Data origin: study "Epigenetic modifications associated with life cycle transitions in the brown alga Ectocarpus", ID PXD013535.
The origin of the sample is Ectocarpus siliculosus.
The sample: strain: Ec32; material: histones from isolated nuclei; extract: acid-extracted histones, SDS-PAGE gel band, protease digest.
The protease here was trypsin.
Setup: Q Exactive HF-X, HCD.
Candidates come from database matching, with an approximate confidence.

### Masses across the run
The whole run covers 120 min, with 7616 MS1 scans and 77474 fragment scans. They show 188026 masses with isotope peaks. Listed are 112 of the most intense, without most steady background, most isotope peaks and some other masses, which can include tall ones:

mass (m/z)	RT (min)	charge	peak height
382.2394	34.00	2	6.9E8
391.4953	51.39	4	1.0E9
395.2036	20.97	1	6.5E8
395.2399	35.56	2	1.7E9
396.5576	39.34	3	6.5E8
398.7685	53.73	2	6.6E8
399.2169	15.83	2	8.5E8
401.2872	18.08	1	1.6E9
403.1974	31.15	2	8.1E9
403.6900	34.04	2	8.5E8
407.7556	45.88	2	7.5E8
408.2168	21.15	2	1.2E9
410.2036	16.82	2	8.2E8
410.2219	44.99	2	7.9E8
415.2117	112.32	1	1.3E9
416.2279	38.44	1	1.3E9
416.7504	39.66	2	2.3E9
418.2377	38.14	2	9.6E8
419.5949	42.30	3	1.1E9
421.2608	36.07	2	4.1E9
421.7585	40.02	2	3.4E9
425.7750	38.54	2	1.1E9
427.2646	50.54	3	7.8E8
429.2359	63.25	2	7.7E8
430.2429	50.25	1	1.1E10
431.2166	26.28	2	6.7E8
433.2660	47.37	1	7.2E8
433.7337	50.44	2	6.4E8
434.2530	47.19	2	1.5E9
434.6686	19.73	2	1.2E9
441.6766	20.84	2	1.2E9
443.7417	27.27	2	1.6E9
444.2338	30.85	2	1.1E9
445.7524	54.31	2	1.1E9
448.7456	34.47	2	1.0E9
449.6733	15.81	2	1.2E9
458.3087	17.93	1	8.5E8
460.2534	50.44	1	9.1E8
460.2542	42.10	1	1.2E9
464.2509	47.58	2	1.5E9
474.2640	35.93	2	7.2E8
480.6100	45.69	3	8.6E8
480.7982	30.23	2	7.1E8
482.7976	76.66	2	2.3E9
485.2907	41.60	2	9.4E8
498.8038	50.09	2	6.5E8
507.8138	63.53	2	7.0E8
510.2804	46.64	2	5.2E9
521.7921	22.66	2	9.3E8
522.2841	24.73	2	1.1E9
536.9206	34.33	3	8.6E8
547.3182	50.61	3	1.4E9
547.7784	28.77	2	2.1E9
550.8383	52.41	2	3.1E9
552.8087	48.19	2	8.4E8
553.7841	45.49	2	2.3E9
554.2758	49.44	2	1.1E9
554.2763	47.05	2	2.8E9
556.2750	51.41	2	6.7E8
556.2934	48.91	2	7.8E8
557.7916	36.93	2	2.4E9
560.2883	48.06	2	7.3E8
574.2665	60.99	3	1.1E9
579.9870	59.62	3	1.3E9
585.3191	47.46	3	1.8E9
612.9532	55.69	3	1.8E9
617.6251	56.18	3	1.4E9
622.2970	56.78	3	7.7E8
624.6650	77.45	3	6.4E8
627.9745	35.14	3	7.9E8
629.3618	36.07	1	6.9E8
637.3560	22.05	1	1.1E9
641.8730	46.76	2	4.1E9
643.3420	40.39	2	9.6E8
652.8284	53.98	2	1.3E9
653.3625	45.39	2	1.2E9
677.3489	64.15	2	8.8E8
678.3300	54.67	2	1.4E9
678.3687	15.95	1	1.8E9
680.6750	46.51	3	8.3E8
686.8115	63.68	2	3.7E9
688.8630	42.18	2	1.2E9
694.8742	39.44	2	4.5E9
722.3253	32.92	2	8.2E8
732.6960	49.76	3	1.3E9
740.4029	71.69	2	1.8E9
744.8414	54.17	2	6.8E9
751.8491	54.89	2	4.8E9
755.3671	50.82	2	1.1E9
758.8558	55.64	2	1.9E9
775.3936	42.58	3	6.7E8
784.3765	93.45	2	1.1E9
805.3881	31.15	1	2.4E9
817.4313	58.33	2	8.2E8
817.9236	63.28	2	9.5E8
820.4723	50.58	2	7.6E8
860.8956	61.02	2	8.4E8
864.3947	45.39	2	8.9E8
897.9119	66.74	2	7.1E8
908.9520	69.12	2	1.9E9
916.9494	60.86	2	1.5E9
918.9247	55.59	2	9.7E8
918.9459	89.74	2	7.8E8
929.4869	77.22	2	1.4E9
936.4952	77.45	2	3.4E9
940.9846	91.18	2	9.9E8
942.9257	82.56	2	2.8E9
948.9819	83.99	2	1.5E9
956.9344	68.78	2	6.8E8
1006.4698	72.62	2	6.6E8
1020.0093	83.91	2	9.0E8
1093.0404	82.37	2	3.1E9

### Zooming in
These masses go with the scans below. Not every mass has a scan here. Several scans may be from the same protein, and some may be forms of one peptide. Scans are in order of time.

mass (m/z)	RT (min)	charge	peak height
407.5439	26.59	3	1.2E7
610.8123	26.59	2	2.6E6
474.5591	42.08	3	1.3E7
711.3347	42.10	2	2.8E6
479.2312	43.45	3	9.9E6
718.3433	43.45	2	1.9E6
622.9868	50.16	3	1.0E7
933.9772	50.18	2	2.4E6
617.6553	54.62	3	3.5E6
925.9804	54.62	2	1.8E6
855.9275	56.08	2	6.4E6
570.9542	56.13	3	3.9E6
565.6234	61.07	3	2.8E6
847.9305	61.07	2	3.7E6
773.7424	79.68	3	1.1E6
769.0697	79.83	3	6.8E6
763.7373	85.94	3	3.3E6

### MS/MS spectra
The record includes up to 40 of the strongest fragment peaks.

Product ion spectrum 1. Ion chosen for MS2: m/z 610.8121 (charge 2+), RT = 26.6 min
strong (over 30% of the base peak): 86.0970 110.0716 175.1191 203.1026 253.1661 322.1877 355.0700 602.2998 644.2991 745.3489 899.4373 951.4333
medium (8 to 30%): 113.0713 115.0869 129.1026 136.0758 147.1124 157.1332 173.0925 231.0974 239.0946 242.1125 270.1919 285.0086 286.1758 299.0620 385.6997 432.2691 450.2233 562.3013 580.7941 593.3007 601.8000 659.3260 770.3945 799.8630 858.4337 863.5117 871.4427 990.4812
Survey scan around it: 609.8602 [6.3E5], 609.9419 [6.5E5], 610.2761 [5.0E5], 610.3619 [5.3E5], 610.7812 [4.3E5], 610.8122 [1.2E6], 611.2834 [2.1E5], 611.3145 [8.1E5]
Interpretation: LRYEAHEFR - 99%
Protein: Proteasome subunit alpha type (Esi_0188_0013, D7FPB2)
Peak assignments:
- 86.0970: immonium L/I
- 110.0716: immonium H
- 136.0758: immonium Y
- 175.1191: y1
- 253.1661: b2-17
- 270.1919: b2
- 322.1877: y2
- 385.6997: b6^2
- 450.2233: b7^2
- 562.3013: b4
- 602.2998: parent-17^2
- 659.3260: y5
- 770.3945: b6
- 871.4427: a7
- 899.4373: b7
- 951.4333: y7

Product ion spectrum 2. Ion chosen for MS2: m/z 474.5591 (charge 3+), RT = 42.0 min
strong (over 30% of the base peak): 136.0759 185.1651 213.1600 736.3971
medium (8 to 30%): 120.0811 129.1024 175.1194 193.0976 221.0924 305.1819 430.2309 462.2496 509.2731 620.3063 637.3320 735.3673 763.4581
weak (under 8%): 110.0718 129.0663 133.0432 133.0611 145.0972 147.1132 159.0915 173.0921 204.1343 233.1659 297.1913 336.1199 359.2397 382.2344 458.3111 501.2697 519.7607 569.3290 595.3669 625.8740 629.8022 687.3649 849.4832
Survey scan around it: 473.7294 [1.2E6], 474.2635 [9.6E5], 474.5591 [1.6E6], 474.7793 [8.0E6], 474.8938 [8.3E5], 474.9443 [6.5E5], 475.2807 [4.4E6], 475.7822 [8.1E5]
Interpretation: YGYDC[Carbamidomethyl]PAHVLAR - 99%
Protein: Proteasome subunit alpha type (Esi_0188_0013, D7FPB2)
Peak assignments:
- 110.0718: immonium H
- 133.0432: immonium C(cam)
- 136.0759: immonium Y
- 175.1194: y1
- 193.0976: a2
- 221.0924: b2
- 336.1199: internal GYD
- 359.2397: y3
- 382.2344: y7^2
- 458.3111: y4
- 462.2496: y8^2
- 519.7607: y9^2
- 595.3669: y5
- 629.8022: y11^2
- 763.4581: y7

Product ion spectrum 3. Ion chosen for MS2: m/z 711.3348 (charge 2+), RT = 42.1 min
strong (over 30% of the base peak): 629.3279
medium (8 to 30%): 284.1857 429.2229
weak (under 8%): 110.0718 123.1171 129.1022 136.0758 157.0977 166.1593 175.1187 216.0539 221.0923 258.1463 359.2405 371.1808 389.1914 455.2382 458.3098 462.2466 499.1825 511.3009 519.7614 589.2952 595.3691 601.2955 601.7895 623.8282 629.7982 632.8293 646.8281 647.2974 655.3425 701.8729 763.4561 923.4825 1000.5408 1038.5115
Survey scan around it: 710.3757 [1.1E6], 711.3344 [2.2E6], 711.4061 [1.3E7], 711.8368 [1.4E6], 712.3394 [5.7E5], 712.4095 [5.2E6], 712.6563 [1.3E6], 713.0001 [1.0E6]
Same neutral mass as scan 2, in a different charge state and at about the same time. Recurring here: scan 2's y1, y3, y4, y5, y7, y8^2, y9^2 and y11^2.
Interpretation: YGYDC[Carbamidomethyl]PAHVLAR - 99%
Protein: Proteasome subunit alpha type (Esi_0188_0013, D7FPB2)
Peak assignments:
- 110.0718: immonium H
- 136.0758: immonium Y
- 175.1187: y1
- 221.0923: b2
- 359.2405: y3
- 458.3098: y4
- 462.2466: y8^2
- 499.1825: b4
- 519.7614: y9^2
- 595.3691: y5
- 601.2955: y10^2
- 629.7982: y11^2
- 763.4561: y7
- 923.4825: y8
- 1038.5115: y9

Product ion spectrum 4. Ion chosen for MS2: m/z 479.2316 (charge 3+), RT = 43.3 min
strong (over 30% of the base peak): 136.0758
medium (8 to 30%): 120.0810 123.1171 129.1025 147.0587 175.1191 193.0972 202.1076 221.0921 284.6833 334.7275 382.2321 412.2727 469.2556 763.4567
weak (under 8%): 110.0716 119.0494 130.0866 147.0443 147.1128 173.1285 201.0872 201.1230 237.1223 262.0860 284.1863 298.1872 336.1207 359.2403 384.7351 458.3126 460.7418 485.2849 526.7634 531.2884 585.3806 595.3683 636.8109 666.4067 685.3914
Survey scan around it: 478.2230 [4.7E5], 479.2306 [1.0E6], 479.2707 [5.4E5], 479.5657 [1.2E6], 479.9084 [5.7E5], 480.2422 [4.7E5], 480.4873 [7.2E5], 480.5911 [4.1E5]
Against scan 2, this peptide measures about 14.02 Da heavier. Shared peaks include scan 2's b2, y1, y3, y4, y5, y7 and y7^2. Shifted by that mass, divided by the ion's charge: that scan's y8^2 to 469.2556, y9^2 to 526.7634, y11^2 to 636.8109.
Interpretation: YGYDC[Propionamide]PAHVLAR - 90%
Protein: Proteasome subunit alpha type (Esi_0188_0013, D7FPB2)
Peak assignments:
- 110.0716: immonium H
- 136.0758: immonium Y
- 175.1191: y1
- 193.0972: a2
- 221.0921: b2
- 298.1872: y5^2
- 336.1207: internal GYD
- 359.2403: y3
- 382.2321: y7^2
- 458.3126: y4
- 460.7418: y8-17^2
- 469.2556: y8^2
- 526.7634: y9^2
- 595.3683: y5
- 636.8109: y11^2
- 666.4067: y6
- 763.4567: y7

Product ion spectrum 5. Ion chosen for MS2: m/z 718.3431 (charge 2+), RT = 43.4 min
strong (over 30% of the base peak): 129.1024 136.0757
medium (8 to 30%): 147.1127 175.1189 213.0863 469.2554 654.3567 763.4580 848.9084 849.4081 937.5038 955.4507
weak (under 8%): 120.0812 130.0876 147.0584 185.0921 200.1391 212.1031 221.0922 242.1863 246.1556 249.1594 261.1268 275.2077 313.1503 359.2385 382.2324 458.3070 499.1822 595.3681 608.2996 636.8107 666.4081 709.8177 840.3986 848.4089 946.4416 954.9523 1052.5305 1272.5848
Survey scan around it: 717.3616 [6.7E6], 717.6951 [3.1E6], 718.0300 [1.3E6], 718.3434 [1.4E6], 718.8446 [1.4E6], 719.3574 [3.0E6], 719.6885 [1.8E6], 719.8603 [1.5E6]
Same neutral mass as scan 4, at another charge and at about the same time. Recurring here: scan 4's y3, y4, y5, y6, y7, y7^2, y8^2 and y11^2.
Interpretation: YGYDC[Propionamide]PAHVLAR - 90%
Protein: Proteasome subunit alpha type (Esi_0188_0013, D7FPB2)
Peak assignments:
- 136.0757: immonium Y
- 175.1189: y1
- 221.0922: b2
- 246.1556: y2
- 359.2385: y3
- 382.2324: y7^2
- 458.3070: y4
- 469.2554: y8^2
- 499.1822: b4
- 595.3681: y5
- 608.2996: y10^2
- 636.8107: y11^2
- 666.4081: y6
- 763.4580: y7
- 937.5038: y8
- 1052.5305: y9

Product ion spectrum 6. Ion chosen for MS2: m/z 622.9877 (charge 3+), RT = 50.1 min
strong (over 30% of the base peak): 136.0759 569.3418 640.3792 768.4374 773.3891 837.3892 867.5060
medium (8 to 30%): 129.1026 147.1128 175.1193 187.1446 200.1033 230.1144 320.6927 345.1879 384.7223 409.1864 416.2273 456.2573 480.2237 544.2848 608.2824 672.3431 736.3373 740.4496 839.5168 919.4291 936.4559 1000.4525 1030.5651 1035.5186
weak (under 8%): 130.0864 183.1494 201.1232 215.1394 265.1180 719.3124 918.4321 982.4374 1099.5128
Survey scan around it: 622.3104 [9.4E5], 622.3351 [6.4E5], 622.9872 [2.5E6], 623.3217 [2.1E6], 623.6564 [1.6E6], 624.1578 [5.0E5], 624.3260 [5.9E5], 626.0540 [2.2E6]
Interpretation: RIADIAQVYTQQASM[Oxidation]R - 99%
Protein: Proteasome subunit alpha type (Esi_0188_0013, D7FPB2)
Peak assignments:
- 136.0759: immonium Y
- 175.1193: y1
- 200.1033: internal AQ
- 230.1144: internal TQ
- 265.1180: internal YT
- 320.6927: b6^2
- 345.1879: y3-64
- 384.7223: b7^2
- 409.1864: y3
- 416.2273: y4-64
- 456.2573: b4
- 480.2237: y4
- 544.2848: y5-64
- 569.3418: b5
- 608.2824: y5
- 640.3792: b6
- 672.3431: y6-64
- 719.3124: y6-17
- 736.3373: y6
- 768.4374: b7
- 773.3891: y7-64
- 837.3892: y7
- 867.5060: b8
- 936.4559: y8-64
- 982.4374: y8-18
- 1000.4525: y8
- 1030.5651: b9
- 1035.5186: y9-64
- 1099.5128: y9

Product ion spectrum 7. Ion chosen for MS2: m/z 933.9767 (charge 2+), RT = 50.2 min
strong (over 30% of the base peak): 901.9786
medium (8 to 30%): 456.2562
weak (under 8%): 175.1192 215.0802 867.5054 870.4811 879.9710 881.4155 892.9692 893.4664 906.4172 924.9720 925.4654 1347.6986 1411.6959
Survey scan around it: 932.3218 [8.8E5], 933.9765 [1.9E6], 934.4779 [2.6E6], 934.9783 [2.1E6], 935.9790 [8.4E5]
The same neutral mass as scan 6, in a different charge state and at about the same time. Shared peaks include that scan's b4, b8 and y1.
Interpretation: RIADIAQVYTQQASM[Oxidation]R - 60%
Protein: Proteasome subunit alpha type (Esi_0188_0013, D7FPB2), if the peptide is right
Peak assignments:
- 175.1192: y1
- 456.2562: b4
- 867.5054: b8
- 901.9786: parent-64^2
- 924.9720: parent-18^2
- 925.4654: parent-17^2
- 1347.6986: y12-64
- 1411.6959: y12

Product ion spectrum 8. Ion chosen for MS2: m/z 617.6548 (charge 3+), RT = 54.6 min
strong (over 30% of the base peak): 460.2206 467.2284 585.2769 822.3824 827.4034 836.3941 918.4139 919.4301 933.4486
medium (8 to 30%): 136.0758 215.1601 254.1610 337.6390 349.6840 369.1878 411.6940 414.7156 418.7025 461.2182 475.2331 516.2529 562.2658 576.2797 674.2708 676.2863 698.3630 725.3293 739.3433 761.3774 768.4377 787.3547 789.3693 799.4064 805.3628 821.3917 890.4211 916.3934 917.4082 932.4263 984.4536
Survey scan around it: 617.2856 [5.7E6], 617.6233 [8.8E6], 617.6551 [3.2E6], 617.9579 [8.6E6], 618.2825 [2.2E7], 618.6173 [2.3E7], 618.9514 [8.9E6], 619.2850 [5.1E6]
Against scan 6, this peptide measures about 16.00 Da lighter. The peaks in common include that scan's b7. Shifted by that mass: that scan's y7 to 821.3917, y8 to 984.4536.
Interpretation: RIADIAQVYTQQASMR - 90%
Protein: Proteasome subunit alpha type (Esi_0188_0013, D7FPB2)
Peak assignments:
- 136.0758: immonium Y
- 698.3630: y12^2
- 768.4377: b7
- 821.3917: y7
- 984.4536: y8

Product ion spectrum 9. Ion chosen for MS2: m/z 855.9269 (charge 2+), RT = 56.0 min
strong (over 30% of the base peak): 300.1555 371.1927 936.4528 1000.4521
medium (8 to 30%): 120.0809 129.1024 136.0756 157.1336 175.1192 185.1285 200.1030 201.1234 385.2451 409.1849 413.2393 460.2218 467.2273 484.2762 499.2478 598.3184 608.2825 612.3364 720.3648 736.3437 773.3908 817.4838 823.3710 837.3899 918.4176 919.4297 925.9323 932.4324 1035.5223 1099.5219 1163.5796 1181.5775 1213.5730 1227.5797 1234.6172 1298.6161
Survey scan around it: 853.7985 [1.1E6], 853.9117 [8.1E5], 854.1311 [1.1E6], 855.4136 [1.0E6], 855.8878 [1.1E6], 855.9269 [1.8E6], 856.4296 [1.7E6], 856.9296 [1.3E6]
Against scan 6, the neutral mass is about 156.10 Da lighter. The peaks in common include that scan's y1, y3, y5, y6, y7, y8 and y9. Shifted by that mass: scan 6's b4 to 300.1555 (b3 here), b5 to 413.2393 (b4 here), b6 to 484.2762 (b5 here), b7 to 612.3364 (b6 here).
Interpretation: IADIAQVYTQQASM[Oxidation]R - 99%
Protein: Proteasome subunit alpha type (Esi_0188_0013, D7FPB2)
Peak assignments:
- 136.0756: immonium Y
- 157.1336: a2
- 175.1192: y1
- 185.1285: b2
- 200.1030: internal AQ
- 300.1555: b3
- 371.1927: internal ADIA
- 385.2451: a4
- 409.1849: y3
- 413.2393: b4
- 484.2762: b5
- 608.2825: y5
- 612.3364: b6
- 736.3437: y6
- 773.3908: y7-64
- 837.3899: y7
- 936.4528: y8-64
- 1000.4521: y8
- 1035.5223: y9-64
- 1099.5219: y9
- 1163.5796: y10-64
- 1227.5797: y10
- 1234.6172: y11-64
- 1298.6161: y11

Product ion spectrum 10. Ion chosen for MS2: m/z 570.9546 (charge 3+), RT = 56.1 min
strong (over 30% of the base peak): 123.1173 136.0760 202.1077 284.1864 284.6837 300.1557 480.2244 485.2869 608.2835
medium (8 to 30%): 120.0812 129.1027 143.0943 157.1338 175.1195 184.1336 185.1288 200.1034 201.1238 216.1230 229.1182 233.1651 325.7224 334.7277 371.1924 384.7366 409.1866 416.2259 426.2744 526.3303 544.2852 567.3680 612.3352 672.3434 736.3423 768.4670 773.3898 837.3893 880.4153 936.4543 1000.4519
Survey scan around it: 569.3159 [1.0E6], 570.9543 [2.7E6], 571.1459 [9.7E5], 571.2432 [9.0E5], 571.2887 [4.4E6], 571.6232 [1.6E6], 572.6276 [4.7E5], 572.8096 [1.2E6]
Same neutral mass as scan 9, in a different charge state and at about the same time. Shared peaks include that scan's b3, b6, y1, y3, y5, y6, y7 and y8.
Interpretation: IADIAQVYTQQASM[Oxidation]R - 99%
Protein: Proteasome subunit alpha type (Esi_0188_0013, D7FPB2)
Peak assignments:
- 136.0760: immonium Y
- 157.1338: a2
- 175.1195: y1
- 185.1288: b2
- 300.1557: b3
- 371.1924: internal ADIA
- 409.1866: y3
- 416.2259: y4-64
- 480.2244: y4
- 544.2852: y5-64
- 608.2835: y5
- 612.3352: b6
- 672.3434: y6-64
- 736.3423: y6
- 773.3898: y7-64
- 837.3893: y7
- 936.4543: y8-64
- 1000.4519: y8

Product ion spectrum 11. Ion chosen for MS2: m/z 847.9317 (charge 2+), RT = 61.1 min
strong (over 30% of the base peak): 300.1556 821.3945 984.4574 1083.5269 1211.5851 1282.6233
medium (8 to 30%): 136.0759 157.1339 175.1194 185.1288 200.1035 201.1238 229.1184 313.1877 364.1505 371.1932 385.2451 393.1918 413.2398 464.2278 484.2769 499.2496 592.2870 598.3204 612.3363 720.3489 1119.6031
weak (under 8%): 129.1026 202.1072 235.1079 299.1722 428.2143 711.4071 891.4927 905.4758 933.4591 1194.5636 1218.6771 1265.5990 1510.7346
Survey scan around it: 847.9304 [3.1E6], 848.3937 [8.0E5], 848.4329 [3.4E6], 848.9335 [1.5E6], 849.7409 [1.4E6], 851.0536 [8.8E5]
Compared with scan 9, the neutral mass is about 15.99 Da lighter. Recurring here: that scan's b2, b3, b4, b5, b6 and y1. Moved by the same mass: scan 9's y3 to 393.1918, y5 to 592.2870, y6 to 720.3489, y7 to 821.3945, y8 to 984.4574.
Interpretation: IADIAQVYTQQASMR - 99%
Protein: Proteasome subunit alpha type (Esi_0188_0013, D7FPB2)
Peak assignments:
- 136.0759: immonium Y
- 157.1339: a2
- 175.1194: y1
- 185.1288: b2
- 200.1035: internal AQ
- 201.1238: internal DI-28
- 229.1184: internal DI
- 299.1722: internal AQV
- 300.1556: b3
- 313.1877: internal IAQ
- 371.1932: internal ADIA
- 385.2451: a4
- 393.1918: y3
- 413.2398: b4
- 428.2143: internal DIAQ
- 464.2278: y4
- 484.2769: b5
- 592.2870: y5
- 612.3363: b6
- 711.4071: b7
- 720.3489: y6
- 821.3945: y7
- 984.4574: y8
- 1083.5269: y9
- 1194.5636: y10-17
- 1211.5851: y10
- 1265.5990: y11-17
- 1282.6233: y11
- 1510.7346: y13

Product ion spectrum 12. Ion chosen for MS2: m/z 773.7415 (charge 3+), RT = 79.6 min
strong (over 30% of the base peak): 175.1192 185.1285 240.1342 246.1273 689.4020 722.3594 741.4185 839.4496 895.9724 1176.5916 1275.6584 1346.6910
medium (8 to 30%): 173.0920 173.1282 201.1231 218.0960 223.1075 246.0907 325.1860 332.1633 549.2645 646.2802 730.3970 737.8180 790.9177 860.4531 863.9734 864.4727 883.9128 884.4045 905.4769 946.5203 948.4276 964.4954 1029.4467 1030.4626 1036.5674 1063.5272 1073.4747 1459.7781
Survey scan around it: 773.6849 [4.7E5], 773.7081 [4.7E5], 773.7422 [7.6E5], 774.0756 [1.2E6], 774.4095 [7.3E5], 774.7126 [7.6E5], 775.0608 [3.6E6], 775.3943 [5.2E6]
Interpretation: ALAC[Propionamide]VAM[Oxidation]LIAVDDEKGPQLFK - 40%
Protein: Proteasome subunit alpha type (Esi_0188_0013, D7FPB2), if the peptide is right
Peak assignments:
- 185.1285: b2
- 332.1633: internal AM[Oxidation]L
- 689.4020: y6
- 730.3970: y13^2
- 863.9734: y16-64^2
- 864.4727: y16-64^2 13C
- 895.9724: y16^2
- 1176.5916: y10
- 1275.6584: y11
- 1346.6910: y12
- 1459.7781: y13

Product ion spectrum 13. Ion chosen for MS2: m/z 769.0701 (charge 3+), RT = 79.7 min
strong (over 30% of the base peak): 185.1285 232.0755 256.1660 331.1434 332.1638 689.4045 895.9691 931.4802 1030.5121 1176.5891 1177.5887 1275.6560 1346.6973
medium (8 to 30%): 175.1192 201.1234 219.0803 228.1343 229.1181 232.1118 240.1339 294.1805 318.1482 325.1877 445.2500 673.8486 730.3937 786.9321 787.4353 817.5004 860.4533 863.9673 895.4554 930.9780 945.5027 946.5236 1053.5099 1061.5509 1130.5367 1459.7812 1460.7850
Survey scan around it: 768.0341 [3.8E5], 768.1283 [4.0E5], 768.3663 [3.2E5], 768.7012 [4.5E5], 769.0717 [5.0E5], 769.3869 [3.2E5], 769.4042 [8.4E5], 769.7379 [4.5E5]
Interpretation: ALAC[Carbamidomethyl]VAM[Oxidation]LIAVDDEKGPQLFK - 99%
Protein: Proteasome subunit alpha type (Esi_0188_0013, D7FPB2)
Peak assignments:
- 185.1285: b2
- 219.0803: internal AM[Oxidation]
- 232.0755: internal AC[Carbamidomethyl]
- 256.1660: b3
- 294.1805: y2
- 318.1482: internal VAM[Oxidation]
- 331.1434: internal AC[Carbamidomethyl]V
- 332.1638: internal AM[Oxidation]L
- 445.2500: internal AM[Oxidation]LI
- 673.8486: y12^2
- 689.4045: y6
- 730.3937: y13^2
- 786.9321: y14^2
- 787.4353: y14^2 13C
- 817.5004: y7
- 860.4533: y15^2
- 863.9673: y16-64^2
- 895.9691: y16^2
- 945.5027: y17^2
- 946.5236: y8
- 1061.5509: y9
- 1176.5891: y10
- 1177.5887: y10 13C
- 1275.6560: y11
- 1346.6973: y12
- 1459.7812: y13
- 1460.7850: y13 13C

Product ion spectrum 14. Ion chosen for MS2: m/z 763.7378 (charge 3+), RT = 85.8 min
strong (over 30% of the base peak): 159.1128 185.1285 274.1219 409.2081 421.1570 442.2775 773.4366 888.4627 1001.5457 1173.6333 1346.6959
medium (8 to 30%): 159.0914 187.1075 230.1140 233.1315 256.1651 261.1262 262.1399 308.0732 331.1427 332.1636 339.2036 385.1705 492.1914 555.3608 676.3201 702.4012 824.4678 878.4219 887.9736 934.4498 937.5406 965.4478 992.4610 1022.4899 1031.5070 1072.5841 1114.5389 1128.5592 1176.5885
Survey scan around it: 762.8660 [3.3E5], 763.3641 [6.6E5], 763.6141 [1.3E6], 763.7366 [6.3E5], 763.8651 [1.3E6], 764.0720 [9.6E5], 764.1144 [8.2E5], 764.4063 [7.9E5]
Against scan 13, this peptide measures about 16.00 Da lighter. The peaks in common include that scan's b2, b3, y10 and y12. Moved by the same mass, divided by the ion's charge: scan 13's y16^2 to 887.9736.
Interpretation: ALAC[Carbamidomethyl]VAMLIAVDDEKGPQLFK - 90%
Protein: Proteasome subunit alpha type (Esi_0188_0013, D7FPB2)
Peak assignments:
- 185.1285: b2
- 256.1651: b3
- 887.9736: y16^2
- 1176.5885: y10
- 1346.6959: y12
Likely co-fragmented peptide: IC[Carbamidomethyl]M[Oxidation]LAAFGQITQHFTHWNDPSGIFDK (4+, m/z 763.36): y2 262.1399, b2 274.1219, y3 409.2081, b3 421.1570, b6 676.3201, y8 878.4219, y9 992.4610

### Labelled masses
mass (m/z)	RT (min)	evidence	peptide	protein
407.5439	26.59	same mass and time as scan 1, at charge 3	LRYEAHEFR	Proteasome subunit alpha type (D7FPB2)
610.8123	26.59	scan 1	LRYEAHEFR	Proteasome subunit alpha type (D7FPB2)
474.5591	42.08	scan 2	YGYDC[Carbamidomethyl]PAHVLAR	Proteasome subunit alpha type (D7FPB2)
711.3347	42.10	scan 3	YGYDC[Carbamidomethyl]PAHVLAR	Proteasome subunit alpha type (D7FPB2)
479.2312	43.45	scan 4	YGYDC[Propionamide]PAHVLAR	Proteasome subunit alpha type (D7FPB2)
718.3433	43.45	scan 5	YGYDC[Propionamide]PAHVLAR	Proteasome subunit alpha type (D7FPB2)
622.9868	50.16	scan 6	RIADIAQVYTQQASM[Oxidation]R	Proteasome subunit alpha type (D7FPB2)
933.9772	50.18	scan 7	RIADIAQVYTQQASM[Oxidation]R (uncertain)	Proteasome subunit alpha type (D7FPB2), if the peptide is right
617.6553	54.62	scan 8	RIADIAQVYTQQASMR	Proteasome subunit alpha type (D7FPB2)
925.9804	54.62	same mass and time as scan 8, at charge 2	RIADIAQVYTQQASMR	Proteasome subunit alpha type (D7FPB2)
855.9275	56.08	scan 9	IADIAQVYTQQASM[Oxidation]R	Proteasome subunit alpha type (D7FPB2)
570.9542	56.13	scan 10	IADIAQVYTQQASM[Oxidation]R	Proteasome subunit alpha type (D7FPB2)
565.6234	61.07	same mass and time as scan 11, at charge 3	IADIAQVYTQQASMR	Proteasome subunit alpha type (D7FPB2)
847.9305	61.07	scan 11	IADIAQVYTQQASMR	Proteasome subunit alpha type (D7FPB2)
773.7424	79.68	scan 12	ALAC[Propionamide]VAM[Oxidation]LIAVDDEKGPQLFK (only a guess)	Proteasome subunit alpha type (D7FPB2), if the peptide is right
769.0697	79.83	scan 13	ALAC[Carbamidomethyl]VAM[Oxidation]LIAVDDEKGPQLFK	Proteasome subunit alpha type (D7FPB2)
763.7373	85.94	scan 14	ALAC[Carbamidomethyl]VAMLIAVDDEKGPQLFK	Proteasome subunit alpha type (D7FPB2)

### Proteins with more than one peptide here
- Scans 1, 2, 3, 4, 5, 6, 8, 9, 10, 11, 13 and 14: 5 peptides of Proteasome subunit alpha type (Esi_0188_0013, D7FPB2). These scans cover residues 92-100 and 103-151 of its 244 residues. Scans 7 and 12 may belong here too.